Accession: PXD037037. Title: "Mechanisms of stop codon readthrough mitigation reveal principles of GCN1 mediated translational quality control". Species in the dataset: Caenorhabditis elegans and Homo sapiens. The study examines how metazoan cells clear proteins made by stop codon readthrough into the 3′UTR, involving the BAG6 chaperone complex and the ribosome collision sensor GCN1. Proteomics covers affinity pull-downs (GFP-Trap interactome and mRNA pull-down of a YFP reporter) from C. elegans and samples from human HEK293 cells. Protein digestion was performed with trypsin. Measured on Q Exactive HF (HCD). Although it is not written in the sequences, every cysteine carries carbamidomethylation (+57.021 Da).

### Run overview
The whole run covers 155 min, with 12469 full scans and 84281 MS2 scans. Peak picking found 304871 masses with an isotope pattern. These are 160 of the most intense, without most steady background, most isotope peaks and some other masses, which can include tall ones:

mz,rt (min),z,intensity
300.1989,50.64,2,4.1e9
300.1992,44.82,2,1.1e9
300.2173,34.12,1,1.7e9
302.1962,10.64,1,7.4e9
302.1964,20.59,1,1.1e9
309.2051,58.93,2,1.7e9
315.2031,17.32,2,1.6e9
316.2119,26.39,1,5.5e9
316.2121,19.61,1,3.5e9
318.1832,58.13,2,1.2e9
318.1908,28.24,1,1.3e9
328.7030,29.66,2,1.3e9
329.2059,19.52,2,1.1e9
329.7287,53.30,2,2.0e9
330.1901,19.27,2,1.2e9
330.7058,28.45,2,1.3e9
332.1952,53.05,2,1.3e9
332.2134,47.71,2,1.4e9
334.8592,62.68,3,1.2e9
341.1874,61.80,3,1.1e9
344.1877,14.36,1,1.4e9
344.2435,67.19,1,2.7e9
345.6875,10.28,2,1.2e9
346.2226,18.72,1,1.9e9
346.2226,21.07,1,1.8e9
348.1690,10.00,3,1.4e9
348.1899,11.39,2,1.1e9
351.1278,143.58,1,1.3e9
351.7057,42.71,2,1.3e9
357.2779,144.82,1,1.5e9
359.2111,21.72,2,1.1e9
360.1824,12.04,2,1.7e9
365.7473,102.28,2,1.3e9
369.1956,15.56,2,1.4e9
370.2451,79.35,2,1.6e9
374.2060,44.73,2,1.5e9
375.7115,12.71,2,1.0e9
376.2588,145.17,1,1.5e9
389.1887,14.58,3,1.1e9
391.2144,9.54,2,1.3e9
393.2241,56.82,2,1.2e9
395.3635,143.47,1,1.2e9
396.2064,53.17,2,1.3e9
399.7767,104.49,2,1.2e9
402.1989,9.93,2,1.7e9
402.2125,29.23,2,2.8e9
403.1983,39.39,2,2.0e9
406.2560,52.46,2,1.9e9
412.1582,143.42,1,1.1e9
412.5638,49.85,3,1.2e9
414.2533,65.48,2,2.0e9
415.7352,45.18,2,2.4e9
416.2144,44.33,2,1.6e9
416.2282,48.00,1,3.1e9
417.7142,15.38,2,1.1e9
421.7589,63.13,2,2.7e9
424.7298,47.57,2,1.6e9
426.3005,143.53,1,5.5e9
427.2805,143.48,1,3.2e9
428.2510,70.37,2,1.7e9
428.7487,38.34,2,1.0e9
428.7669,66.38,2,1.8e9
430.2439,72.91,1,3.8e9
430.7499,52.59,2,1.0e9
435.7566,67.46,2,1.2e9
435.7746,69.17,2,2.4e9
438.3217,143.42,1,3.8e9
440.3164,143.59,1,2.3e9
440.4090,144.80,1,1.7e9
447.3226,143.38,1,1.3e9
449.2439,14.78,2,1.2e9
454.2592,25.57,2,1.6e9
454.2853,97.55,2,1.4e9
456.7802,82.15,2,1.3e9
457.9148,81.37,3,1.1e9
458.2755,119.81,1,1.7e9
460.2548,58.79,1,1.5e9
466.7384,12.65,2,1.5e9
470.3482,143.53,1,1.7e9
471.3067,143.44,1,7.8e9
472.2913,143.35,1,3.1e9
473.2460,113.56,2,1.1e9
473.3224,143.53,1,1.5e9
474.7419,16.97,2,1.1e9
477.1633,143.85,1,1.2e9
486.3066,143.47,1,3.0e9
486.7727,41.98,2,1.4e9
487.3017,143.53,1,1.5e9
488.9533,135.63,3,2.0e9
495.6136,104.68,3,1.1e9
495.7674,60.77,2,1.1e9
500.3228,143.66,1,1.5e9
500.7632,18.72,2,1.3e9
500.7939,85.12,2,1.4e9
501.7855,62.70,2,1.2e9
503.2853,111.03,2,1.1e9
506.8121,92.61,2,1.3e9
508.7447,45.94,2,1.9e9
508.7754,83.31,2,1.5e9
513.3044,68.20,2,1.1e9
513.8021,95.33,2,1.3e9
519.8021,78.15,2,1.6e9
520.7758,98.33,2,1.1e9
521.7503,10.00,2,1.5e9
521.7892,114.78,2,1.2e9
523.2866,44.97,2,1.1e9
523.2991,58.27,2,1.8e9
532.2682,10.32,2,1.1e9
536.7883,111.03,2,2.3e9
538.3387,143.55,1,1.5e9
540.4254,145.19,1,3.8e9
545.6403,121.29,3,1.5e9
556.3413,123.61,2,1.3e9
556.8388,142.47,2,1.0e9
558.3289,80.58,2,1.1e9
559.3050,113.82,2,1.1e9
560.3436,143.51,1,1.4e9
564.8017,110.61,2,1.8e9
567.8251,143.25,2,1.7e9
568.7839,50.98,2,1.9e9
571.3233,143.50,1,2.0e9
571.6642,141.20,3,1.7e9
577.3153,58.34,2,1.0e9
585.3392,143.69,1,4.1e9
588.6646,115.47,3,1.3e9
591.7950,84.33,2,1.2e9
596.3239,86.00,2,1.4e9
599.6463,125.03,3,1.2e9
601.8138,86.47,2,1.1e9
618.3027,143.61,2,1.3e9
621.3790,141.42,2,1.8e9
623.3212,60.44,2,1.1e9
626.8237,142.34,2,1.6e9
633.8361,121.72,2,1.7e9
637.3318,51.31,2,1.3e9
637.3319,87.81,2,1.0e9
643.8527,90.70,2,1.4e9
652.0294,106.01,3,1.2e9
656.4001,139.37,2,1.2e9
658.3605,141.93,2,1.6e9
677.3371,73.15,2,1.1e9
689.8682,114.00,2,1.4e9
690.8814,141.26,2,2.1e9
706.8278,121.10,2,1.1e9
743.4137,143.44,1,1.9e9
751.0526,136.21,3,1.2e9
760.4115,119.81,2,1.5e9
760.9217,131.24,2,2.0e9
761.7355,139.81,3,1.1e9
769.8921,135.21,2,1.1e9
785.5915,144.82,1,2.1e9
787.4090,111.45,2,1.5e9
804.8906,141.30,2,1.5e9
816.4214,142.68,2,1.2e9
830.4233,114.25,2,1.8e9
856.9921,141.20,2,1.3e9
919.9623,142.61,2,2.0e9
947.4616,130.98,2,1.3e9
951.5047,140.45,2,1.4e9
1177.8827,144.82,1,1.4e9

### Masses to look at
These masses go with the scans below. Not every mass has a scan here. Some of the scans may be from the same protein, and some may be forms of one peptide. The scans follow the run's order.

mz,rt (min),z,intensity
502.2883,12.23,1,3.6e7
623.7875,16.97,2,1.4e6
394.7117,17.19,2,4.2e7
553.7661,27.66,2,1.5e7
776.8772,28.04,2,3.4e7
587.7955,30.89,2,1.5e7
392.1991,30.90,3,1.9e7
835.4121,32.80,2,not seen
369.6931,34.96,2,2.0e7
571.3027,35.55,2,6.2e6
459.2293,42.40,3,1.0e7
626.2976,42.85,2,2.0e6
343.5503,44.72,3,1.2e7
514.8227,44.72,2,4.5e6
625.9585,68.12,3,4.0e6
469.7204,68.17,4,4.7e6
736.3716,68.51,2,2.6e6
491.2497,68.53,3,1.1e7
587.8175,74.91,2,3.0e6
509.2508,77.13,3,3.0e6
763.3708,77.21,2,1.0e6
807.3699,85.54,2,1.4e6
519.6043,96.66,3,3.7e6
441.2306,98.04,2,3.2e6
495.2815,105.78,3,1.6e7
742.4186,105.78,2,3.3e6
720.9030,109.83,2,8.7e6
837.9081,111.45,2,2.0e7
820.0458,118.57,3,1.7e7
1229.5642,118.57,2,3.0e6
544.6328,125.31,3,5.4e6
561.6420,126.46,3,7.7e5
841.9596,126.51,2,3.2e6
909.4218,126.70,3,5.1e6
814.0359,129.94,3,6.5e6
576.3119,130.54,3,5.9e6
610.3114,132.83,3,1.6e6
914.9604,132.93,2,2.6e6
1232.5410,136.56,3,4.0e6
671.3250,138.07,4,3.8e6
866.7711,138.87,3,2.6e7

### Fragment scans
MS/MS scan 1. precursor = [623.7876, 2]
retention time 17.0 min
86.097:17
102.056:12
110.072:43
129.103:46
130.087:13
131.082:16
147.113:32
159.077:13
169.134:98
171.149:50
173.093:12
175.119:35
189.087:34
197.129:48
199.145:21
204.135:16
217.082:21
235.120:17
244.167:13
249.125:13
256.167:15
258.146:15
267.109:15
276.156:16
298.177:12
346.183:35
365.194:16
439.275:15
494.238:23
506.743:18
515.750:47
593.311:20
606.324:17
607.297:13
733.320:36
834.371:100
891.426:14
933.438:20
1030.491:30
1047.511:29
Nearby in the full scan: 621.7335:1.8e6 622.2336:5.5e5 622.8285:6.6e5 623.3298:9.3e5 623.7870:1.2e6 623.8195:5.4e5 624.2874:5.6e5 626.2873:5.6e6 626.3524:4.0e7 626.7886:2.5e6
What each peak is:
* 175.119 = y_1 +R
* 346.183 = y_3 +GN
* 733.320 = y_7
* 834.371 = y_8 +T
* 933.438 = y_9 +V
* 1030.491 = y_10 +P
* 515.750 = y_10++
* 217.082 = b_2 +SE
* 506.743 = y_10-H2O++
* 189.087 = a_2
* 298.177 = internal PVT
* 102.056 = immonium E
Hits: {"SEPVTSNADGNR": "near certain"}
From: C2H2-type domain-containing protein (CELE_Y6B3B.9, Q9U1T1)

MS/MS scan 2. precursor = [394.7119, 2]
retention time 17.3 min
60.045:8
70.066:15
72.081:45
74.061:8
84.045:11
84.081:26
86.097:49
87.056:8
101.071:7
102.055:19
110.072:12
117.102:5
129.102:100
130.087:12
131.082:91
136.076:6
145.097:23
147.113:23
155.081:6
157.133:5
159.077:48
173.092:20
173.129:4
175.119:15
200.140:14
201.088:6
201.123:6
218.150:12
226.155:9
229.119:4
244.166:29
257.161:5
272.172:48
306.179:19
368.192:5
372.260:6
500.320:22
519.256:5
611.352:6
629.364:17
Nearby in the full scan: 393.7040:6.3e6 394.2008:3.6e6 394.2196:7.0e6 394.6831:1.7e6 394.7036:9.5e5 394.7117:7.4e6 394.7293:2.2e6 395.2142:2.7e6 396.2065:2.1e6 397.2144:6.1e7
What each peak is:
* 147.113 = y_1 +K
* 218.150 = y_2 +A
* 129.102 = y_1-H2O
* 130.087 = y_1-NH3
* 201.123 = y_2-NH3
* 200.140 = a_2
* 72.081 = immonium V
* 84.045 = immonium Q-NH3
* 84.081 = immonium K-NH3
* 86.097 = immonium L/I
* 101.071 = immonium Q
Hits: {"VQDLDAK": "toss-up", "SAEEKPK": "long shot"}
The evidence is split between these peptides.
From: Glucosidase 2 subunit beta (CELE_ZK1307.8, G5EC87), if the peptide is right

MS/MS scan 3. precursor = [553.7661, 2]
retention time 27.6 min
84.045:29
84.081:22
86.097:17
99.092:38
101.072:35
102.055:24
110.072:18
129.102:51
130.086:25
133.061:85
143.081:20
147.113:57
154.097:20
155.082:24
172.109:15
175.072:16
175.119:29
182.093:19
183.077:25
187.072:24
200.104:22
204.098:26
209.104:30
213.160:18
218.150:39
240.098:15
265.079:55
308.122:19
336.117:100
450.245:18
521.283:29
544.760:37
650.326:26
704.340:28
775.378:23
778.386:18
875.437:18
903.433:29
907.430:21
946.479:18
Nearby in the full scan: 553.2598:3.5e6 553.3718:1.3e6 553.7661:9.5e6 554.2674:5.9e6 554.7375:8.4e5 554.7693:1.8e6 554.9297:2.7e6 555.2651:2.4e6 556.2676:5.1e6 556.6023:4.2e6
What each peak is:
* 175.119 = y_1 +R
* 450.245 = y_3 +FQ
* 521.283 = y_4 +A
* 650.326 = y_5 +E
* 778.386 = y_6 +Q
* 907.430 = y_7 +E
* 200.104 = b_2 +QA
* 182.093 = b_2-H2O
* 183.077 = b_2-NH3
* 101.072 = a_1
* 172.109 = a_2
* 544.760 = precursor-H2O++
* 84.045 = immonium E-H2O
* 102.055 = immonium E
Hits: {"QAEQEAFQR": "near certain"}
From: Thioredoxin domain-containing protein (sco-1, Q17557)

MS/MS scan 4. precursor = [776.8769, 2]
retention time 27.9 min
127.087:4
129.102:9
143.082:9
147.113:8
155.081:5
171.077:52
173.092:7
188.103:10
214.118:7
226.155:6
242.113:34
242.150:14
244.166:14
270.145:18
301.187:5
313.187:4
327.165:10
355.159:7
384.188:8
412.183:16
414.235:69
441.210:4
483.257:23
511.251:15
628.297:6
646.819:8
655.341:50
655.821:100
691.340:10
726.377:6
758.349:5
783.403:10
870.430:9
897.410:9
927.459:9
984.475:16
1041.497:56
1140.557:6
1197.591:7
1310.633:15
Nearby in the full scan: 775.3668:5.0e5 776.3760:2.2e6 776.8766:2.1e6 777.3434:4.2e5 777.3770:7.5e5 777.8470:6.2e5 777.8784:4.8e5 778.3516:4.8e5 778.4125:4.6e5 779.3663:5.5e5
What each peak is: no assignments
Hits: no confident match

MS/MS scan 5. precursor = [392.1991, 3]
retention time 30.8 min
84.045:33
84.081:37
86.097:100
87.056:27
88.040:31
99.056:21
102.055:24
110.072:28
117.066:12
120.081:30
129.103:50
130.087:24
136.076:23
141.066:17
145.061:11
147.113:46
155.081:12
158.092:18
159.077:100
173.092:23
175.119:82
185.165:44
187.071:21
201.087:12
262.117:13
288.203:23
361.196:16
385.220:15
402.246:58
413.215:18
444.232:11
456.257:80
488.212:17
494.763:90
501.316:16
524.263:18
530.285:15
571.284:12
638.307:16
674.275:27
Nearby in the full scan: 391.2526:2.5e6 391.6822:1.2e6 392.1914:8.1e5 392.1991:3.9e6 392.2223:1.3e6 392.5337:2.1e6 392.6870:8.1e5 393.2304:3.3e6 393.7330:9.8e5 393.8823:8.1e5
What each peak is:
* 175.119 = y_1 +R
* 288.203 = y_2 +L
* 402.246 = y_3 +N
* 501.316 = y_4 +V
* 494.763 = y_8++
* 530.285 = y_9++ +A
* 187.071 = b_2 +DA
* 674.275 = b_6
* 158.092 = y_1-NH3
* 385.220 = y_3-NH3
* 88.040 = a_1
* 159.077 = a_2
* 155.081 = internal AT-H2O
* 173.092 = internal AT
* 488.212 = internal TRDD
* 86.097 = immonium L/I
* 87.056 = immonium N
Hits: {"DATRDDVNLR": "near certain"}
From: Eukaryotic translation initiation factor 4E-3 (ife-3, O61955)

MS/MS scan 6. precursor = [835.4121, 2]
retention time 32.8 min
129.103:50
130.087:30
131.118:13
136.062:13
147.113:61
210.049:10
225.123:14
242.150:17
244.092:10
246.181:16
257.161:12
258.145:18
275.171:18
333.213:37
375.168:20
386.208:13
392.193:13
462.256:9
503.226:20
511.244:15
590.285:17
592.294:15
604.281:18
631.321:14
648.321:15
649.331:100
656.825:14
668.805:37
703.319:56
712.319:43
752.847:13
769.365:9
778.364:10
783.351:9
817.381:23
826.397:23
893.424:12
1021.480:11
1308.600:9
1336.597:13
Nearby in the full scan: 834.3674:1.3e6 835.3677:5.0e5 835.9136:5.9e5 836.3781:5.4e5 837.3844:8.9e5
What each peak is:
* 147.113 = y_1 +K
* 246.181 = y_2 +V
* 333.213 = y_3 +S
* 462.256 = y_4 +E
* 656.825 = y_10++
* 778.364 = y_12++ +QD
* 242.150 = b_2 +LQ
* 893.424 = b_7
* 1021.480 = b_8 +Q
* 511.244 = b_8++
* 604.281 = b_9++ +W
* 1336.597 = b_10 +E
* 668.805 = b_10++
* 712.319 = b_11++ +S
* 129.103 = y_1-H2O
* 130.087 = y_1-NH3
* 769.365 = y_12-H2O++
* 225.123 = b_2-NH3
* 703.319 = b_11-H2O++
* 752.847 = b_12-H2O++
* 1308.600 = a_10
* 826.397 = precursor-NH3++
* 244.092 = internal QD
Hits: {"LQDEHRNQWESVK isolated at M+1": "near certain"}
From: Glucosidase 2 subunit beta (CELE_ZK1307.8, G5EC87)

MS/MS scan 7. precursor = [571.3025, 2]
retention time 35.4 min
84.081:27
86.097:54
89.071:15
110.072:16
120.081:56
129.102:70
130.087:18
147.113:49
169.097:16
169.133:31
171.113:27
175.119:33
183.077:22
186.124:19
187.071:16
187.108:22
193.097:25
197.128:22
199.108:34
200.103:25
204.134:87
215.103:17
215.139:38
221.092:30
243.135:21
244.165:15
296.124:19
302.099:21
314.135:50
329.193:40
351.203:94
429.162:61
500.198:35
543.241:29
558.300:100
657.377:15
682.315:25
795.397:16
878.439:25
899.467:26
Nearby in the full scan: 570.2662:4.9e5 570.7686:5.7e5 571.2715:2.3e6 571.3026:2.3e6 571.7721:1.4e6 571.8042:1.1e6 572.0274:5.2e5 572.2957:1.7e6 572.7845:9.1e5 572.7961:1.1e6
What each peak is:
* 175.119 = y_1 +R
* 558.300 = y_5
* 657.377 = y_6 +V
* 329.193 = y_6++
* 899.467 = y_9 +GNA
* 243.135 = b_2 +LE
* 215.139 = a_2
* 86.097 = immonium L/I
Hits: {"LEGNAVPGTQR": "very likely"}
From: CTP synthase (ctps-1, A0A8S4QD99)

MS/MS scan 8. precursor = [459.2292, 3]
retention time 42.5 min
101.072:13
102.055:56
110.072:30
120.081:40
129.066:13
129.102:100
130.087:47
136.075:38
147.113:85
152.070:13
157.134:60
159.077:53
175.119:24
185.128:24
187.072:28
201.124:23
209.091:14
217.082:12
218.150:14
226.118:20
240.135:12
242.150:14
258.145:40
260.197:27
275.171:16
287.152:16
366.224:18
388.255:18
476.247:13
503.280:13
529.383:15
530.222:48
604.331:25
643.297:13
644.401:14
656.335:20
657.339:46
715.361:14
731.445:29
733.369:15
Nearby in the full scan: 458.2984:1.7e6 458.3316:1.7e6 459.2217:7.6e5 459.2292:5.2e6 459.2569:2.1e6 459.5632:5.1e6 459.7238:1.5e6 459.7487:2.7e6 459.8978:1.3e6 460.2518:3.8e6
What each peak is:
* 147.113 = y_1 +K
* 275.171 = y_2 +Q
* 388.255 = y_3 +L
* 503.280 = y_4 +D
* 604.331 = y_5 +T
* 733.369 = y_6 +E
* 530.222 = b_5
* 643.297 = b_6 +L
* 129.102 = y_1-H2O
* 130.087 = y_1-NH3
* 258.145 = y_2-NH3
* 715.361 = y_6-H2O
* 226.118 = b_2-NH3
* 101.072 = immonium Q
* 102.055 = immonium E
Hits: {"NKGDDLETDLQK": "near certain"}
From: Thioredoxin domain-containing protein (sco-1, Q17557)

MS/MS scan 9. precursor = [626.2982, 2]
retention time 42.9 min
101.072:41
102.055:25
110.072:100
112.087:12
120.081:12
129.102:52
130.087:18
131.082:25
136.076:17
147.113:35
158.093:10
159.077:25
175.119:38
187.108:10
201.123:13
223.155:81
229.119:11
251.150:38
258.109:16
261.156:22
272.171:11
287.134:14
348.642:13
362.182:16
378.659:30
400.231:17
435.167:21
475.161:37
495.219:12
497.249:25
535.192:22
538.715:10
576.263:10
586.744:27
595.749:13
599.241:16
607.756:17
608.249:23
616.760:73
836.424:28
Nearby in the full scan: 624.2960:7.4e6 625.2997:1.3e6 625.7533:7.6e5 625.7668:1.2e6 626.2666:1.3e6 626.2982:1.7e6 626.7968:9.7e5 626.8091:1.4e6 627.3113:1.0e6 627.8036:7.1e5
What each peak is:
* 147.113 = y_1 +K
* 261.156 = y_2 +N
* 836.424 = y_7
* 159.077 = b_2 +SA
* 287.134 = b_3 +Q
* 129.102 = y_1-H2O
* 130.087 = y_1-NH3
* 495.219 = b_5-H2O
* 131.082 = a_2
* 101.072 = immonium Q
* 102.055 = immonium E
* 136.076 = immonium Y
Hits: {"SAQEPLSYDNK": "likely"}
From: CID domain-containing protein (tag-65, G5ED97), if the peptide is right

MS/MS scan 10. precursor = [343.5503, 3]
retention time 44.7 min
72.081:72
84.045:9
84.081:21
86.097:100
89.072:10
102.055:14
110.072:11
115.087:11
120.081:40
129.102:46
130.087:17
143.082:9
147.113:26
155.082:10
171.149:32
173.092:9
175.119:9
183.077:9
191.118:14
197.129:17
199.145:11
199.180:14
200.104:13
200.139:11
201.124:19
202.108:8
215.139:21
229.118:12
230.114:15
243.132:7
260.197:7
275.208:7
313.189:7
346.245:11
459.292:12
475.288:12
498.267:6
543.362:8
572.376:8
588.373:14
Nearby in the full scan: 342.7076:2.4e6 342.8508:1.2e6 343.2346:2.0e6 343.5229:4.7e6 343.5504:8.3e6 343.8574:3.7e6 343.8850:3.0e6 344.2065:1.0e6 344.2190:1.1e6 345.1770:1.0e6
What each peak is:
* 147.113 = y_1 +K
* 275.208 = y_2 +K
* 346.245 = y_3 +A
* 475.288 = y_4 +E
* 588.373 = y_5 +I
* 199.145 = b_2 +VV
* 129.102 = y_1-H2O
* 130.087 = y_1-NH3
* 171.149 = a_2
* 200.139 = internal AK
* 201.124 = internal VE-CO
* 215.139 = internal EI-CO
* 229.118 = internal VE
* 243.132 = internal EI
* 72.081 = immonium V
* 84.045 = immonium E-H2O
* 84.081 = immonium K-NH3
* 86.097 = immonium L/I
* 102.055 = immonium E
Hits: {"VVEIIEAKK": "near certain"}
From: Thioredoxin domain-containing protein (sco-1, Q17557)

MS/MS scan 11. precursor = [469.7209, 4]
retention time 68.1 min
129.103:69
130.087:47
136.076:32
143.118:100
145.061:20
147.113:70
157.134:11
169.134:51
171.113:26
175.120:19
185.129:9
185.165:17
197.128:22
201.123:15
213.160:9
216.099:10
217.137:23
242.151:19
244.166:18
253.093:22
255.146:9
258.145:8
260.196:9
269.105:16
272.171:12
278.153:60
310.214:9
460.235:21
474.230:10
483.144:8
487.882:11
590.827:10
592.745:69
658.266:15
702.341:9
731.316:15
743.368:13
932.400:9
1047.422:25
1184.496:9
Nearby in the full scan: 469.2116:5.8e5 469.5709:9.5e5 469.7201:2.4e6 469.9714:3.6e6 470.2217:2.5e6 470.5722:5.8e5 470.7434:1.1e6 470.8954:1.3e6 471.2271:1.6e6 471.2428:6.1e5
What each peak is:
* 147.113 = y_1 +K
* 278.153 = y_2 +M
* 731.316 = y_12++
* 487.882 = y_12+++
* 171.113 = b_2 +AV
* 129.103 = y_1-H2O
* 130.087 = y_1-NH3
* 143.118 = a_2
* 474.230 = internal DRTT
* 483.144 = internal HDDD
Hits: {"AVLMHDDDLDRTTDMK": "very likely"}
From: GP-PDE domain-containing protein (CELE_T12B3.3, Q9UAW8)

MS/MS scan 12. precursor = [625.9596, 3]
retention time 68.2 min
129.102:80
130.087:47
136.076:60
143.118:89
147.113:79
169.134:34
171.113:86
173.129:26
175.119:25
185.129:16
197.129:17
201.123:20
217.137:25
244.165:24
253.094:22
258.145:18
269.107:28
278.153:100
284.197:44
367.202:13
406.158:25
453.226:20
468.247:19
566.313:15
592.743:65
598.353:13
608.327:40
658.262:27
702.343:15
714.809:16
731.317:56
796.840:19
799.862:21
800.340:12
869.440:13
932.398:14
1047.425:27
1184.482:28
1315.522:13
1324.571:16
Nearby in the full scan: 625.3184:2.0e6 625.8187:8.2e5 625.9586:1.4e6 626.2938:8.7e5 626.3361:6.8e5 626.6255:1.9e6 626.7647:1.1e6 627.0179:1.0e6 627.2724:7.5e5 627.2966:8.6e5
The same neutral mass as scan 11, in a different charge state and at about the same time. The peaks in common include scan 11's b_2, y_1, y_2 and y_12++.
What each peak is:
* 147.113 = y_1 +K
* 278.153 = y_2 +M
* 1324.571 = y_11
* 731.317 = y_12++ +H
* 796.840 = y_13++ +M
* 171.113 = b_2 +AV
* 284.197 = b_3 +L
* 799.862 = b_14++
* 129.102 = y_1-H2O
* 130.087 = y_1-NH3
* 143.118 = a_2
* 253.094 = internal HD
* 269.107 = internal MH
Hits: {"AVLMHDDDLDRTTDMK": "very likely"}
From: GP-PDE domain-containing protein (CELE_T12B3.3, Q9UAW8)

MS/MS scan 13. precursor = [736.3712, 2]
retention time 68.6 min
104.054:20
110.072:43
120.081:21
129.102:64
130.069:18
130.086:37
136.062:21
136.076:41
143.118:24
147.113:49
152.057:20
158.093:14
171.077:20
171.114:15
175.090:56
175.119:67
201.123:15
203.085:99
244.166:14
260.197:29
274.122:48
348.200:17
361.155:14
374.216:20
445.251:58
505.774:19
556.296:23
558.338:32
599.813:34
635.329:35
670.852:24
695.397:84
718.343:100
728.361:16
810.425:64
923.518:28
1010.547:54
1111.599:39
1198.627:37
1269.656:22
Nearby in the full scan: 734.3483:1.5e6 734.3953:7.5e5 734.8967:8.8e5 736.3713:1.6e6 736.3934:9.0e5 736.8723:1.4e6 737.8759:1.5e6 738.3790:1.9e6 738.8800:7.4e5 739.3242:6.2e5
What each peak is:
* 175.119 = y_1 +R
* 374.216 = y_4 +GAA
* 445.251 = y_5 +A
* 558.338 = y_6 +L
* 695.397 = y_7 +H
* 348.200 = y_7++
* 810.425 = y_8 +D
* 923.518 = y_9 +I
* 1010.547 = y_10 +S
* 505.774 = y_10++
* 1111.599 = y_11 +T
* 556.296 = y_11++
* 1198.627 = y_12 +S
* 599.813 = y_12++
* 1269.656 = y_13 +A
* 635.329 = y_13++
* 670.852 = y_14++ +A
* 203.085 = b_2 +MA
* 274.122 = b_3 +A
* 361.155 = b_4 +S
* 158.093 = y_1-NH3
* 175.090 = a_2
* 201.123 = internal SI
* 104.054 = immonium M
* 110.072 = immonium H
Hits: {"MAASTSIDHLAGAAR": "near certain"}
From: Uncharacterized protein F13E6.1 (F13E6.1, P55326)

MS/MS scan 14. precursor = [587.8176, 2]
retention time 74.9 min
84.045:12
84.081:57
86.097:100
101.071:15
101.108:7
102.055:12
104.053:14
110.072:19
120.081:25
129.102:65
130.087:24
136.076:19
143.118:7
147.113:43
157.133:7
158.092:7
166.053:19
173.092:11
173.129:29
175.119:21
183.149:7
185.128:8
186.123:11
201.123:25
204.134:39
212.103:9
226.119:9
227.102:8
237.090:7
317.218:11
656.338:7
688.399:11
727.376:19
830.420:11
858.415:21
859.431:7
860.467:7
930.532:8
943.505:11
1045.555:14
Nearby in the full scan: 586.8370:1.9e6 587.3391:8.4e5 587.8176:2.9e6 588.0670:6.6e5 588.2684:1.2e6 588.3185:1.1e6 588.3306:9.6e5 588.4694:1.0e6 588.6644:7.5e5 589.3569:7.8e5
What each peak is:
* 147.113 = y_1 +K
* 204.134 = y_2 +G
* 317.218 = y_3 +L
* 656.338 = b_6
* 727.376 = b_7 +A
* 858.415 = b_8 +M
* 129.102 = y_1-H2O
* 130.087 = y_1-NH3
* 186.123 = y_2-H2O
* 830.420 = a_8
* 84.045 = immonium E-H2O
* 84.081 = immonium K-NH3
* 86.097 = immonium L/I
* 101.108 = immonium K
* 102.055 = immonium E
* 104.053 = immonium M
Hits: {"REDVVGAMLGK": "near certain"}
From: CTP synthase (ctps-1, A0A8S4QD99)

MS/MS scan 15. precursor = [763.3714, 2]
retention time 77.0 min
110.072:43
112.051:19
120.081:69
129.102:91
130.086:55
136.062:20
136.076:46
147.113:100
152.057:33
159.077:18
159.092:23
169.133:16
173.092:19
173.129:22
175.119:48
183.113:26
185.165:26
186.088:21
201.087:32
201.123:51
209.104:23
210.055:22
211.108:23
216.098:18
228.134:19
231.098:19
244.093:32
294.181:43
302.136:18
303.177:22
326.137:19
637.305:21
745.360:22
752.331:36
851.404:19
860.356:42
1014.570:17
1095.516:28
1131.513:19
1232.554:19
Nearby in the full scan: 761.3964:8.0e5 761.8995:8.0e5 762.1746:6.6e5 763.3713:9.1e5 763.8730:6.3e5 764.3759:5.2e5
What each peak is:
* 147.113 = y_1 +K
* 294.181 = y_2 +F
* 201.087 = b_2 +AE
* 860.356 = b_7
* 1131.513 = b_10 +ISA
* 1232.554 = b_11 +T
* 129.102 = y_1-H2O
* 130.086 = y_1-NH3
* 173.092 = a_2
* 120.081 = immonium F
Hits: {"AELDRCDISATFK": "very likely"}
From: GP-PDE domain-containing protein (CELE_T12B3.3, Q9UAW8)

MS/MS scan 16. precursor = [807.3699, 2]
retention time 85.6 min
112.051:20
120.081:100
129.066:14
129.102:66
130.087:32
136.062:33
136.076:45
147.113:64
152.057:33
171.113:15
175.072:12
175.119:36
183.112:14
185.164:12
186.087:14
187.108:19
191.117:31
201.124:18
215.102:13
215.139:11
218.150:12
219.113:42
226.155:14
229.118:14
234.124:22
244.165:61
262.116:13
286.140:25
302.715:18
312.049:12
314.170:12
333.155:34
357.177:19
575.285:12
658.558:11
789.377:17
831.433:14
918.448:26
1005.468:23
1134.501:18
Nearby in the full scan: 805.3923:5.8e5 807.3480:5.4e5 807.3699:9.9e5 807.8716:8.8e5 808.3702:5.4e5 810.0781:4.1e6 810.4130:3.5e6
What each peak is:
* 147.113 = y_1 +K
* 244.165 = y_2 +P
* 575.285 = y_5 +AEM
* 1005.468 = y_9
* 1134.501 = y_10 +E
* 219.113 = b_2 +FA
* 333.155 = b_3 +N
* 129.102 = y_1-H2O
* 130.087 = y_1-NH3
* 226.155 = y_2-H2O
* 191.117 = a_2
* 186.087 = internal AN
* 234.124 = internal NF-CO
* 262.116 = internal NF
* 120.081 = immonium F
Hits: {"FANFESNTQAEMPK": "near certain"}
From: FMN hydroxy acid dehydrogenase domain-containing protein (CELE_F41E6.5, B1GRK5)

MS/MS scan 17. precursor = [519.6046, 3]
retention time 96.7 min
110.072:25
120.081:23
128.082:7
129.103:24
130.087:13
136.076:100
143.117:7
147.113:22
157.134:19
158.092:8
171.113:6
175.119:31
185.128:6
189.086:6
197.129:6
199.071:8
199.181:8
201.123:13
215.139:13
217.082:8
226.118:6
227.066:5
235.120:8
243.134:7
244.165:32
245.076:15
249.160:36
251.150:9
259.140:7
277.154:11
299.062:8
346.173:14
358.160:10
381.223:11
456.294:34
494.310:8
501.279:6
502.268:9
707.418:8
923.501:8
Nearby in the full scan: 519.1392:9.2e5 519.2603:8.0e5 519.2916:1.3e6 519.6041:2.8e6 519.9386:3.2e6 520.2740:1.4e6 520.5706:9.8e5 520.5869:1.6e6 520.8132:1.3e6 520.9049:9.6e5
What each peak is:
* 147.113 = y_1 +K
* 244.165 = y_2 +P
* 381.223 = y_3 +H
* 494.310 = y_4 +I
* 707.418 = y_6 +NV
* 923.501 = y_8 +SE
* 277.154 = b_2 +YL
* 129.103 = y_1-H2O
* 130.087 = y_1-NH3
* 259.140 = b_2-H2O
* 249.160 = a_2
* 189.086 = internal SE-CO
* 199.071 = internal SE-H2O
* 201.123 = internal LS
* 215.139 = internal LE-CO
* 217.082 = internal SE
* 227.066 = internal ED-H2O
* 235.120 = internal HP
* 243.134 = internal LE
* 245.076 = internal ED
* 251.150 = internal IH
* 358.160 = internal LED
* 110.072 = immonium H
* 136.076 = immonium Y
Hits: {"YLEDLSENVIHPK": "near certain"}
From: Spindle and kinetochore-associated protein 2 (CELE_F35H10.6, Q20070)

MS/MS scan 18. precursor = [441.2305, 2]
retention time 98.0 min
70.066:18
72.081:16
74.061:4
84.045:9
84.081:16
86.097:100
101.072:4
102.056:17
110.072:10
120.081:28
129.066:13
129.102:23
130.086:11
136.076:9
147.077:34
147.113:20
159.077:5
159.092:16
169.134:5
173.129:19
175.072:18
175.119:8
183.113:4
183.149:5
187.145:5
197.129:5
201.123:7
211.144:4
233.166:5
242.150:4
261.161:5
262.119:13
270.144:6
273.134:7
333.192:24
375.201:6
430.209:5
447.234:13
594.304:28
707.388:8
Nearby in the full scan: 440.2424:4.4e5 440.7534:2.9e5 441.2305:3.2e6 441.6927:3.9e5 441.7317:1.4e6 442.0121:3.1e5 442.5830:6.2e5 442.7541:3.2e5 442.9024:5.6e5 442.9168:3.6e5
What each peak is:
* 147.113 = y_1 +K
* 333.192 = y_2 +W
* 447.234 = y_3 +N
* 594.304 = y_4 +F
* 707.388 = y_5 +I
* 175.072 = b_2 +SS
* 129.102 = y_1-H2O
* 130.086 = y_1-NH3
* 430.209 = y_3-NH3
* 270.144 = b_3-H2O
* 147.077 = a_2
* 173.129 = internal SI-CO
* 183.113 = internal SI-H2O
* 201.123 = internal SI
* 233.166 = internal IF-CO
* 261.161 = internal IF
* 262.119 = internal FN
* 375.201 = internal IFN
* 84.081 = immonium K-NH3
* 86.097 = immonium L/I
* 120.081 = immonium F
* 159.092 = immonium W
Hits: {"SSIFNWK": "near certain"}
From: Thioredoxin domain-containing protein (sco-1, Q17557)

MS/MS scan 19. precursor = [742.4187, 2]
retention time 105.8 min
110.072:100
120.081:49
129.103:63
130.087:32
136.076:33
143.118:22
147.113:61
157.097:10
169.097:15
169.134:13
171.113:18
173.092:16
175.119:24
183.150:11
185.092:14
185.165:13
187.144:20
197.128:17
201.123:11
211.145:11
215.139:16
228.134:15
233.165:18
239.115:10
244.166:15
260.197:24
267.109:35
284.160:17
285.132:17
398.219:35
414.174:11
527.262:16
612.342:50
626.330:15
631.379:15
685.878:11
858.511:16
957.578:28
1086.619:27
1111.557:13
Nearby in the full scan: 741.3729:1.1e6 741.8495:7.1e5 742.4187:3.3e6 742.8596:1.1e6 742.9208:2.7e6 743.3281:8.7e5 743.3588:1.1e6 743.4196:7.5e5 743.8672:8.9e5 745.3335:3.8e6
What each peak is:
* 147.113 = y_1 +K
* 260.197 = y_2 +I
* 631.379 = y_6
* 858.511 = y_8 +NL
* 957.578 = y_9 +V
* 1086.619 = y_10 +E
* 612.342 = y_11++ +H
* 685.878 = y_12++ +F
* 398.219 = b_3 +IFH
* 527.262 = b_4 +E
* 626.330 = b_5 +V
* 1111.557 = b_10
* 129.103 = y_1-H2O
* 130.087 = y_1-NH3
* 233.165 = a_2
* 143.118 = internal GL-CO
* 171.113 = internal GL
* 201.123 = internal LS
* 228.134 = internal NL
* 239.115 = internal HE-CO
* 267.109 = internal HE
* 110.072 = immonium H
* 120.081 = immonium F
Hits: {"IFHEVNLSNGLIK": "near certain"}
From: WD_REPEATS_REGION domain-containing protein (CELE_K05C4.5, Q9XUU8)

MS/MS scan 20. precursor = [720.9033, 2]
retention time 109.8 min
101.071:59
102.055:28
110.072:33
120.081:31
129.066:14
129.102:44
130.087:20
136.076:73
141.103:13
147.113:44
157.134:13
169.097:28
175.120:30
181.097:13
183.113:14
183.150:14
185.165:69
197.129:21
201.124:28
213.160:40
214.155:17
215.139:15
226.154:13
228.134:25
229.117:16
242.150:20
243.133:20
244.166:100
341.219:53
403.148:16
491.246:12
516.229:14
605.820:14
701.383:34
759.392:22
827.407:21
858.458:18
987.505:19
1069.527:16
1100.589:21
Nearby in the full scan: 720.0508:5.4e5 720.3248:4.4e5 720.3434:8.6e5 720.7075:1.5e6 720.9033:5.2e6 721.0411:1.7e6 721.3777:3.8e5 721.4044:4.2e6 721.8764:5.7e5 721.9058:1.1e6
What each peak is:
* 147.113 = y_1 +K
* 244.166 = y_2 +P
* 759.392 = y_7
* 858.458 = y_8 +V
* 987.505 = y_9 +E
* 1100.589 = y_10 +L
* 213.160 = b_2 +IV
* 341.219 = b_3 +Q
* 129.102 = y_1-H2O
* 130.087 = y_1-NH3
* 226.154 = y_2-H2O
* 605.820 = y_11-H2O++
* 185.165 = a_2
* 403.148 = internal TGDE
* 101.071 = immonium Q
* 102.055 = immonium E
Hits: {"IVQLEVTGDEIPK": "near certain"}
From: WD_REPEATS_REGION domain-containing protein (CELE_K05C4.5, Q9XUU8)

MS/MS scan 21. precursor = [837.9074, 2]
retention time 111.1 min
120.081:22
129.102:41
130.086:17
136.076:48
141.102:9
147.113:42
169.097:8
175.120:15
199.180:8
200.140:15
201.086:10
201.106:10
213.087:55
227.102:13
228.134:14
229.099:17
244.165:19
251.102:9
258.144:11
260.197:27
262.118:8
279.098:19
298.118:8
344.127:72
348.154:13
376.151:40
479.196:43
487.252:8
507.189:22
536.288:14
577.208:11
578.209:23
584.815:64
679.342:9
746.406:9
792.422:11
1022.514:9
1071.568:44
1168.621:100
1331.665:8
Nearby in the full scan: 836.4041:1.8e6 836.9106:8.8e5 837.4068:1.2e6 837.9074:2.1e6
What each peak is:
* 147.113 = y_1 +K
* 746.406 = y_6
* 1071.568 = y_9 +PEV
* 536.288 = y_9++
* 1168.621 = y_10 +P
* 584.815 = y_10++
* 229.099 = b_2 +MP
* 344.127 = b_3 +D
* 507.189 = b_4 +Y
* 129.102 = y_1-H2O
* 130.086 = y_1-NH3
* 258.144 = y_2-H2O
* 201.106 = a_2
* 479.196 = a_4
* 200.140 = internal VQ-CO
* 213.087 = internal PD
* 227.102 = internal PE
* 228.134 = internal VQ
* 251.102 = internal DY-CO
* 279.098 = internal DY
* 376.151 = internal PDY
* 679.342 = internal PPEVQQ
* 136.076 = immonium Y
Hits: {"MPDYPPEVQQLTEK": "very likely"}
From: Glucosidase 2 subunit beta (CELE_ZK1307.8, G5EC87)

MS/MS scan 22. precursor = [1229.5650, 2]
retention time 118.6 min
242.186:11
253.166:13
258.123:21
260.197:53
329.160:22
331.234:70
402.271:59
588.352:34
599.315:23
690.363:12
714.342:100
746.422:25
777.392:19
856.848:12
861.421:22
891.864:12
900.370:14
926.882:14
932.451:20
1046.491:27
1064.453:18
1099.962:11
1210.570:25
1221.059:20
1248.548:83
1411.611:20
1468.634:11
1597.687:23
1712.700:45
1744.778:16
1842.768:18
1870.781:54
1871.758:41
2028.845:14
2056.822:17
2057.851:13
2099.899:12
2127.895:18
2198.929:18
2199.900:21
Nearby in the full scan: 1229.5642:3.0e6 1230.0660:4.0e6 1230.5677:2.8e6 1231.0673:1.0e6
What each peak is:
* 260.197 = y_2 +LK
* 331.234 = y_3 +A
* 402.271 = y_4 +A
* 588.352 = y_5 +W
* 746.422 = y_7 +SA
* 1210.570 = y_11
* 1744.778 = y_16
* 599.315 = b_5
* 714.342 = b_6 +D
* 861.421 = b_7 +F
* 932.451 = b_8 +A
* 1046.491 = b_9 +N
* 1248.548 = b_11 +SD
* 1411.611 = b_12 +Y
* 1468.634 = b_13 +G
* 1597.687 = b_14 +E
* 1712.700 = b_15 +D
* 856.848 = b_15++
* 900.370 = b_16++ +S
* 1870.781 = b_17 +A
* 2127.895 = b_19 +WA
* 1064.453 = b_19++
* 2198.929 = b_20 +A
* 1099.962 = b_20++
* 242.186 = y_2-H2O
* 1842.768 = y_17-NH3
* 253.166 = b_2-NH3
* 891.864 = b_16-NH3++
* 926.882 = b_17-H2O++
* 2099.899 = a_19
* 1221.059 = precursor-NH3++
* 258.123 = internal AW
* 329.160 = internal AWA
Hits: {"IREAEDFANSDYGEDSAWAALK": "near certain"}
From: Glucosidase 2 subunit beta (CELE_ZK1307.8, G5EC87)

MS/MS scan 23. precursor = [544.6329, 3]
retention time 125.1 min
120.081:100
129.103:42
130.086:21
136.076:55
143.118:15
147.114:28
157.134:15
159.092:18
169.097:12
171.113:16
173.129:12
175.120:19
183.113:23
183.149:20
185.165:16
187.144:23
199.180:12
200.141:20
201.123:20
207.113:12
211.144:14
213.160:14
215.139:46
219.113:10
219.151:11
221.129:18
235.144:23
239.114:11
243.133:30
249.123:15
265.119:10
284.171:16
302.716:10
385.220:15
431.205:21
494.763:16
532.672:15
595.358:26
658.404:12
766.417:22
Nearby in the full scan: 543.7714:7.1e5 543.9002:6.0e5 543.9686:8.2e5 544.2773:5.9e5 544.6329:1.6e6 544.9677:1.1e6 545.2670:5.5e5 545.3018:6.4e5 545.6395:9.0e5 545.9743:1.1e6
What each peak is:
* 147.114 = y_1 +K
* 284.171 = y_2 +H
* 385.220 = y_3 +T
* 595.358 = y_5 +PI
* 766.417 = y_7 +GN
* 243.133 = b_2 +LE
* 129.103 = y_1-H2O
* 130.086 = y_1-NH3
* 215.139 = a_2
* 143.118 = internal IG-CO
* 171.113 = internal IG
* 173.129 = internal VT-CO
* 183.113 = internal VT-H2O
* 183.149 = internal PI-CO
* 201.123 = internal VT
* 211.144 = internal PI
* 221.129 = internal TF-CO
* 239.114 = internal TH
* 249.123 = internal TF
* 120.081 = immonium F
* 136.076 = immonium Y
Hits: {"LEYVTFIGNPITHK": "very likely"}
From: Probable U2 small nuclear ribonucleoprotein A' (mog-2, Q9BLB6)

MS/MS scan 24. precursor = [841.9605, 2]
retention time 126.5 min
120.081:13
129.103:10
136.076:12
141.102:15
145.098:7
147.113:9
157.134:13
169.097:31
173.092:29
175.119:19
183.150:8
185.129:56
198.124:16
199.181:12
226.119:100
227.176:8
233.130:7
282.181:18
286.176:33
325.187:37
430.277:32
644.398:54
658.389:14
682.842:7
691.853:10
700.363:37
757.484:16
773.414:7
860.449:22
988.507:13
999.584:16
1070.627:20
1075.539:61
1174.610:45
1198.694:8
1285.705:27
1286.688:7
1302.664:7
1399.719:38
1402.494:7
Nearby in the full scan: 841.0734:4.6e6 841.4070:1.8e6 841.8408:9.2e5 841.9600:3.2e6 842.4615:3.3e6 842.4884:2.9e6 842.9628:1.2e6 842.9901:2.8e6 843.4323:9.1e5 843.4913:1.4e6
What each peak is:
* 175.119 = y_1 +R
* 430.277 = y_4 +AAI
* 658.389 = y_6 +LD
* 773.414 = y_7 +D
* 860.449 = y_8 +S
* 988.507 = y_9 +Q
* 1075.539 = y_10 +S
* 1174.610 = y_11 +V
* 1302.664 = y_12 +Q
* 1399.719 = y_13 +P
* 700.363 = y_13++
* 185.129 = b_2 +IA
* 691.853 = y_13-NH3++
* 157.134 = a_2
* 198.124 = internal PQ-CO
* 226.119 = internal PQ
* 325.187 = internal VPQ
Hits: {"IAVPQVSQSDLDAAIR": "near certain"}
From: Germinal center kinase 1 (gck-1, H2L099)

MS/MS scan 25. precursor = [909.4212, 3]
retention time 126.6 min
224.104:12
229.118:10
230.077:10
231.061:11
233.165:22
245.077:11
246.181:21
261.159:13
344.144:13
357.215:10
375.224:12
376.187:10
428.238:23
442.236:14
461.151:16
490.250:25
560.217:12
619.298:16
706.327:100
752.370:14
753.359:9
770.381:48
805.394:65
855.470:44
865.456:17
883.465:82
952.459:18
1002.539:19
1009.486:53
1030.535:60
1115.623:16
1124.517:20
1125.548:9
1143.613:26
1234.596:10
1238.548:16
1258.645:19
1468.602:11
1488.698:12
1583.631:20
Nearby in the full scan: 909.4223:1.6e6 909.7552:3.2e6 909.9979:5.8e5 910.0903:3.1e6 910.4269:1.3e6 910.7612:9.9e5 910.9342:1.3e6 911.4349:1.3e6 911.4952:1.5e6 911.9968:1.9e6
What each peak is:
* 246.181 = y_2 +VK
* 375.224 = y_3 +E
* 490.250 = y_4 +D
* 619.298 = y_5 +E
* 706.327 = y_6 +S
* 805.394 = y_7 +V
* 952.459 = y_8 +F
* 1009.486 = y_9 +G
* 1124.517 = y_10 +D
* 1238.548 = y_11 +N
* 1468.602 = y_13 +DD
* 1583.631 = y_14 +D
* 1234.596 = y_21++
* 770.381 = b_6
* 883.465 = b_7 +I
* 442.236 = b_7++
* 1030.535 = b_8 +F
* 1143.613 = b_9 +L
* 1258.645 = b_10 +D
* 1488.698 = b_12 +DD
* 357.215 = y_3-H2O
* 752.370 = b_6-H2O
* 753.359 = b_6-NH3
* 865.456 = b_7-H2O
* 855.470 = a_7
* 1002.539 = a_8
* 1115.623 = a_9
* 229.118 = internal LD
* 230.077 = internal DN
* 231.061 = internal DD
* 233.165 = internal IF-CO
* 245.077 = internal ED
* 261.159 = internal IF
* 344.144 = internal LDD
* 376.187 = internal FLD
* 461.151 = internal SEDE
Hits: {"EELRQNIFLDDDNDGFVSEDEVK": "near certain"}
From: Glucosidase 2 subunit beta (CELE_ZK1307.8, G5EC87)

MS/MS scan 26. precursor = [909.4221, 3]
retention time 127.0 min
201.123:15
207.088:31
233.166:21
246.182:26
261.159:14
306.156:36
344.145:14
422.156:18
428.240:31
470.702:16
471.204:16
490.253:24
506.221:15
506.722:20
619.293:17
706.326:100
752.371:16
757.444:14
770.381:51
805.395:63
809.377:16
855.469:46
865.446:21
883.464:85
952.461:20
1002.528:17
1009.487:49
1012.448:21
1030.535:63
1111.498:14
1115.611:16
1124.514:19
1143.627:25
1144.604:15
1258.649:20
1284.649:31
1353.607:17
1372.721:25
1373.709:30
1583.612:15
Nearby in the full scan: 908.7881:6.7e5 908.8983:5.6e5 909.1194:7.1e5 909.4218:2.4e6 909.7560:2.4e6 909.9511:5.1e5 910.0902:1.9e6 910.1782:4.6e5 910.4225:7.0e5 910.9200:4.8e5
The same precursor as scan 25 and at about the same time. The peaks in common include scan 25's y_2, y_4, y_5, y_6, y_7, y_8, y_9 and y_10.
What each peak is:
* 246.182 = y_2 +VK
* 490.253 = y_4 +DE
* 619.293 = y_5 +E
* 706.326 = y_6 +S
* 805.395 = y_7 +V
* 952.461 = y_8 +F
* 1009.487 = y_9 +G
* 1124.514 = y_10 +D
* 770.381 = b_6
* 883.464 = b_7 +I
* 1030.535 = b_8 +F
* 1143.627 = b_9 +L
* 1258.649 = b_10 +D
* 752.371 = b_6-H2O
* 865.446 = b_7-H2O
* 855.469 = a_7
* 233.166 = internal IF-CO
* 261.159 = internal IF
* 344.145 = internal LDD
Hits: {"EELRQNIFLDDDNDGFVSEDEVK": "near certain"}
From: Glucosidase 2 subunit beta (CELE_ZK1307.8, G5EC87)

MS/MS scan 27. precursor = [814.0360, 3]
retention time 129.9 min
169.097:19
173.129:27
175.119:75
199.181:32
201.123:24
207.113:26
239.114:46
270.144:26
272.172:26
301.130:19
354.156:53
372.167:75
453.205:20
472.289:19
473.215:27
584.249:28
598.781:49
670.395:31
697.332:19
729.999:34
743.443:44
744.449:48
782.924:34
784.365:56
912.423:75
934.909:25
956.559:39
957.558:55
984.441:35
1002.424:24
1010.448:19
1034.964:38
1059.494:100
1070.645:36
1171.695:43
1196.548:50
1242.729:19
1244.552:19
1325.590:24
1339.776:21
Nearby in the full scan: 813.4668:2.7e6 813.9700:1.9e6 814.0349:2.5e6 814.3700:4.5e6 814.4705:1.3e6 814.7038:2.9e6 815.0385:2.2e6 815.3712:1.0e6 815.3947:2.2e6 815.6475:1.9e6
What each peak is:
* 175.119 = y_1 +R
* 453.205 = y_3 +YD
* 584.249 = y_4 +M
* 697.332 = y_5 +L
* 784.365 = y_6 +S
* 912.423 = y_7 +Q
* 1059.494 = y_8 +F
* 1196.548 = y_9 +H
* 598.781 = y_9++
* 1325.590 = y_10 +E
* 934.909 = y_15++
* 984.441 = y_16++ +V
* 1034.964 = y_17++ +T
* 372.167 = b_3 +AYH
* 473.215 = b_4 +T
* 1002.424 = b_9
* 1244.552 = b_11 +LE
* 354.156 = b_3-H2O
* 207.113 = a_2
* 173.129 = internal TV-CO
* 201.123 = internal TV
* 239.114 = internal HT
* 301.130 = internal YH
Hits: {"AYHTVDEADLEHFQSLMYDR": "near certain"}
From: Glucosidase 2 subunit beta (CELE_ZK1307.8, G5EC87)

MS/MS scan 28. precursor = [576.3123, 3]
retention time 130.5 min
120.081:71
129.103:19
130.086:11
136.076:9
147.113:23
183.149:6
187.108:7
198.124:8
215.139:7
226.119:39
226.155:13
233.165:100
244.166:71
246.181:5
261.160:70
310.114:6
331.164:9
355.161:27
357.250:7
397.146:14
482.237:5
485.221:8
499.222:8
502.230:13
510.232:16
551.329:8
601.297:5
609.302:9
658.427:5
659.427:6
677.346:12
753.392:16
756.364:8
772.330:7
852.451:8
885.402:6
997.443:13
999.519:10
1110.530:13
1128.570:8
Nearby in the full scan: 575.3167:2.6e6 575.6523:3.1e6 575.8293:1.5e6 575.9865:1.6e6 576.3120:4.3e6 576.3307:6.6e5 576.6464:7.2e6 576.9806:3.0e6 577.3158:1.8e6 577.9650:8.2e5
What each peak is:
* 147.113 = y_1 +K
* 244.166 = y_2 +P
* 357.250 = y_3 +I
* 551.329 = y_5 +GH
* 753.392 = y_7 +SD
* 852.451 = y_8 +V
* 999.519 = y_9 +F
* 1128.570 = y_10 +E
* 677.346 = y_12++ +PQ
* 261.160 = b_2 +IF
* 129.103 = y_1-H2O
* 130.086 = y_1-NH3
* 226.155 = y_2-H2O
* 233.165 = a_2
* 187.108 = internal VS
* 198.124 = internal PQ-CO
* 226.119 = internal PQ
* 310.114 = internal DGH
* 355.161 = internal PQE
* 397.146 = internal SDGH
* 502.230 = internal PQEF
* 601.297 = internal PQEFV
* 120.081 = immonium F
Hits: {"IFIPQEFVSDGHIPK": "near certain"}
From: TransThyretin-Related family domain (ttr-9, O17635)

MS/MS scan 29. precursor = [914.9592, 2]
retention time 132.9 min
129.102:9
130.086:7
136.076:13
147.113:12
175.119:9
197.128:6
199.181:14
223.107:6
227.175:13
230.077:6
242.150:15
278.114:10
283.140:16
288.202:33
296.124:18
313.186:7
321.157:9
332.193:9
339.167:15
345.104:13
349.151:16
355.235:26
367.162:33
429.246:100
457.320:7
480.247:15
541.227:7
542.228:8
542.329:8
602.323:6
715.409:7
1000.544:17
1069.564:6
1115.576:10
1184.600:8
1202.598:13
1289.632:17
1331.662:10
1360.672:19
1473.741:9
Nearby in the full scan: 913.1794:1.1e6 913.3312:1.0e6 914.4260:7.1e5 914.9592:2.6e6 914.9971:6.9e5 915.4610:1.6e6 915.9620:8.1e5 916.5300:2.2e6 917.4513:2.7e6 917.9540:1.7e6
What each peak is:
* 147.113 = y_1 +K
* 332.193 = y_3 +GQ
* 429.246 = y_4 +P
* 542.329 = y_5 +L
* 1069.564 = y_10
* 1184.600 = y_11 +D
* 1331.662 = y_12 +F
* 129.102 = y_1-H2O
* 130.086 = y_1-NH3
* 296.124 = b_3-H2O
* 367.162 = b_4-H2O
* 480.247 = b_5-H2O
* 283.140 = internal PGQ
Hits: {"EPSALFDNANDLLPGQK": "very likely"}
From: Uncharacterized protein (CELE_Y47G6A.3, Q9N3R8)

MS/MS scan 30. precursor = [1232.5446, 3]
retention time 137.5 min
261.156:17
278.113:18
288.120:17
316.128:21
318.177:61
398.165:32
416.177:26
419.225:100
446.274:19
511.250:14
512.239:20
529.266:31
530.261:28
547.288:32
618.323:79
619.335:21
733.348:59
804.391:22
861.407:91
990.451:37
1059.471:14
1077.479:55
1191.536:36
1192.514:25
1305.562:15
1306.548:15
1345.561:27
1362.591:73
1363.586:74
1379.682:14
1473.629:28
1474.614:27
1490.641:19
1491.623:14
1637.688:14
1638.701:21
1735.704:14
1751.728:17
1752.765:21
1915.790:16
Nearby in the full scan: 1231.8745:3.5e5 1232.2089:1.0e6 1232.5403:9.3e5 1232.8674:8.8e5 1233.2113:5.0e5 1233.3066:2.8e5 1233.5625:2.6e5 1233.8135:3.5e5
What each peak is: no assignments
Hits: no peptide assigned

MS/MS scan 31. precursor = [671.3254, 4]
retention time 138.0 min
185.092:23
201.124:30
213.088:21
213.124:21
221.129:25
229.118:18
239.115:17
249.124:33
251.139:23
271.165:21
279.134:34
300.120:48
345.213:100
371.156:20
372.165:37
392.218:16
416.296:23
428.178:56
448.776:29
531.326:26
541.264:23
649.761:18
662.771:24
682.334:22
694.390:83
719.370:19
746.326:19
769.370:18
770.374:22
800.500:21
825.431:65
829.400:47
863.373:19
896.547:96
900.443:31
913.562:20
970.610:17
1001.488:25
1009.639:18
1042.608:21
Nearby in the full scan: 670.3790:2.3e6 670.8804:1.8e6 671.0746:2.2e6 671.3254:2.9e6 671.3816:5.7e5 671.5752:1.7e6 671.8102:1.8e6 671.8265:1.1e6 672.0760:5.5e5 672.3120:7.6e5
What each peak is:
* 416.296 = y_3 +RLK
* 531.326 = y_4 +D
* 694.390 = y_5 +Y
* 825.431 = y_6 +M
* 719.370 = y_11++
* 372.165 = b_3 +AYH
* 863.373 = b_15-H2O++
Hits: {"AYHTVDEADLEHFQSLMYDRLK isolated at M+1": "very likely"}
From: Glucosidase 2 subunit beta (CELE_ZK1307.8, G5EC87)

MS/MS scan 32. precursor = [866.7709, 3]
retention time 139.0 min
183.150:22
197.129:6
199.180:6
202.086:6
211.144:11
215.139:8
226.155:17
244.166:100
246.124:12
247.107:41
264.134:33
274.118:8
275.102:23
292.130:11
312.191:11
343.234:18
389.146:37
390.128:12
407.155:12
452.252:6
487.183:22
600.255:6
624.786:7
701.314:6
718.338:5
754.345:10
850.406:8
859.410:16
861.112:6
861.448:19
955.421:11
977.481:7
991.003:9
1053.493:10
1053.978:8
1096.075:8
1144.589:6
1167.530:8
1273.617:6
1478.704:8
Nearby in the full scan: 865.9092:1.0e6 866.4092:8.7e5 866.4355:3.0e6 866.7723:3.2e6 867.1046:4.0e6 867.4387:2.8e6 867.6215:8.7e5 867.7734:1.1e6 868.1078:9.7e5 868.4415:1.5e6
What each peak is:
* 197.129 = y_3++ +VFK
* 215.139 = b_2 +LT
* 861.448 = b_7
* 859.410 = y_15-H2O++
Hits: {"LTRLDDFTCEKIGSGFFSEVFK isolated at M+2": "long shot", "SSSQEVEAKELSFVLDYINQSPK": "long shot"}
The evidence is split between these peptides.
From: Dual specificity testis-specific protein kinase 2 (TESK2, Q96S53, Homo sapiens), if the peptide is right

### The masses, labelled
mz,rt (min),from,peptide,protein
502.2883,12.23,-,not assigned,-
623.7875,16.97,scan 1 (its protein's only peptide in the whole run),SEPVTSNADGNR,C2H2-type domain-containing protein (Q9U1T1) (rests on one peptide)
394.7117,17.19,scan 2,VQDLDAK (uncertain),"Glucosidase 2 subunit beta (G5EC87), if the peptide is right"
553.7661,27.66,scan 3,QAEQEAFQR,sco-1
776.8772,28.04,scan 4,not assigned,-
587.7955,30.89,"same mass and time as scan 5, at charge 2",DATRDDVNLR,ife-3
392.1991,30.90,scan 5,DATRDDVNLR,ife-3
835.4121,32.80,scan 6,LQDEHRNQWESVK isolated at M+1,Glucosidase 2 subunit beta (G5EC87)
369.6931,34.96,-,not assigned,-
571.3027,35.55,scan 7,LEGNAVPGTQR,ctps-1
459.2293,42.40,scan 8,NKGDDLETDLQK,sco-1
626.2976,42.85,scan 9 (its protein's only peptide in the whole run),SAQEPLSYDNK (uncertain),"tag-65, if the peptide is right (rests on one peptide)"
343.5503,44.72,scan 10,VVEIIEAKK,sco-1
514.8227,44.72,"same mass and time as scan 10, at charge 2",VVEIIEAKK,sco-1
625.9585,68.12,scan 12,AVLMHDDDLDRTTDMK,GP-PDE domain-containing protein (Q9UAW8)
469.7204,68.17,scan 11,AVLMHDDDLDRTTDMK,GP-PDE domain-containing protein (Q9UAW8)
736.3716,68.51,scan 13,MAASTSIDHLAGAAR,F13E6.1
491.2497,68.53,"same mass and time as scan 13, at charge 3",MAASTSIDHLAGAAR,F13E6.1
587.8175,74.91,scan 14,REDVVGAMLGK,ctps-1
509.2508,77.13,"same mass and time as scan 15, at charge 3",AELDRCDISATFK,GP-PDE domain-containing protein (Q9UAW8)
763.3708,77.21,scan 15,AELDRCDISATFK,GP-PDE domain-containing protein (Q9UAW8)
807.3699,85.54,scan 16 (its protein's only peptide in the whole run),FANFESNTQAEMPK,FMN hydroxy acid dehydrogenase domain-containing protein (B1GRK5) (rests on one peptide)
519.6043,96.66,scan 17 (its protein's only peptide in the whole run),YLEDLSENVIHPK,Spindle and kinetochore-associated protein 2 (Q20070) (rests on one peptide)
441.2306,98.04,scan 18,SSIFNWK,sco-1
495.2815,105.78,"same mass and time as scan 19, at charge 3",IFHEVNLSNGLIK,WD_REPEATS_REGION domain-containing protein (Q9XUU8)
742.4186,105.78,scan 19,IFHEVNLSNGLIK,WD_REPEATS_REGION domain-containing protein (Q9XUU8)
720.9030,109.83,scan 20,IVQLEVTGDEIPK,WD_REPEATS_REGION domain-containing protein (Q9XUU8)
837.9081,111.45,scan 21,MPDYPPEVQQLTEK,Glucosidase 2 subunit beta (G5EC87)
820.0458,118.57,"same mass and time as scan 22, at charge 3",IREAEDFANSDYGEDSAWAALK,Glucosidase 2 subunit beta (G5EC87)
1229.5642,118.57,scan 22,IREAEDFANSDYGEDSAWAALK,Glucosidase 2 subunit beta (G5EC87)
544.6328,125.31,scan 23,LEYVTFIGNPITHK,mog-2
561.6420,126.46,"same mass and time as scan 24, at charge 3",IAVPQVSQSDLDAAIR,gck-1
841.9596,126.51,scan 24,IAVPQVSQSDLDAAIR,gck-1
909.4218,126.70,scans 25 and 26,EELRQNIFLDDDNDGFVSEDEVK,Glucosidase 2 subunit beta (G5EC87)
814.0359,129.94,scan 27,AYHTVDEADLEHFQSLMYDR,Glucosidase 2 subunit beta (G5EC87)
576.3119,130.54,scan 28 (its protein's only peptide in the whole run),IFIPQEFVSDGHIPK,ttr-9 (rests on one peptide)
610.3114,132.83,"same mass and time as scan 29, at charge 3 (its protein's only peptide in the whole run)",EPSALFDNANDLLPGQK,Uncharacterized protein (Q9N3R8) (rests on one peptide)
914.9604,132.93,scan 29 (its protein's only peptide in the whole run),EPSALFDNANDLLPGQK,Uncharacterized protein (Q9N3R8) (rests on one peptide)
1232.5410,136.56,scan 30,not assigned,-
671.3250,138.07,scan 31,AYHTVDEADLEHFQSLMYDRLK isolated at M+1,Glucosidase 2 subunit beta (G5EC87)
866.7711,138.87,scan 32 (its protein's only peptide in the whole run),LTRLDDFTCEKIGSGFFSEVFK isolated at M+2 (only a guess),"TESK2, if the peptide is right (rests on one peptide)"

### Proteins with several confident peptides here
- Scans 3, 8, 10 and 18: 4 peptides of Thioredoxin domain-containing protein (sco-1, Q17557). These scans cover residues 34-45, 82-97 and 184-192 of its 312 residues.
- Scans 6, 21, 22, 25, 26, 27 and 31: 6 peptides of Glucosidase 2 subunit beta (CELE_ZK1307.8, G5EC87). These scans cover residues 199-211, 237-281, 339-352 and 374-395 of its 507 residues. Scan 2 may belong here too.
- Scans 7 and 14: 2 peptides of CTP synthase (ctps-1, A0A8S4QD99). These scans cover residues 662-672 and 675-685 of its 690 residues.
- Scans 11, 12 and 15: 2 peptides of GP-PDE domain-containing protein (CELE_T12B3.3, Q9UAW8). These scans cover residues 106-121 and 130-142 of its 356 residues.
- Scans 19 and 20: 2 peptides of WD_REPEATS_REGION domain-containing protein (CELE_K05C4.5, Q9XUU8). These scans cover residues 532-544 and 662-674 of its 686 residues.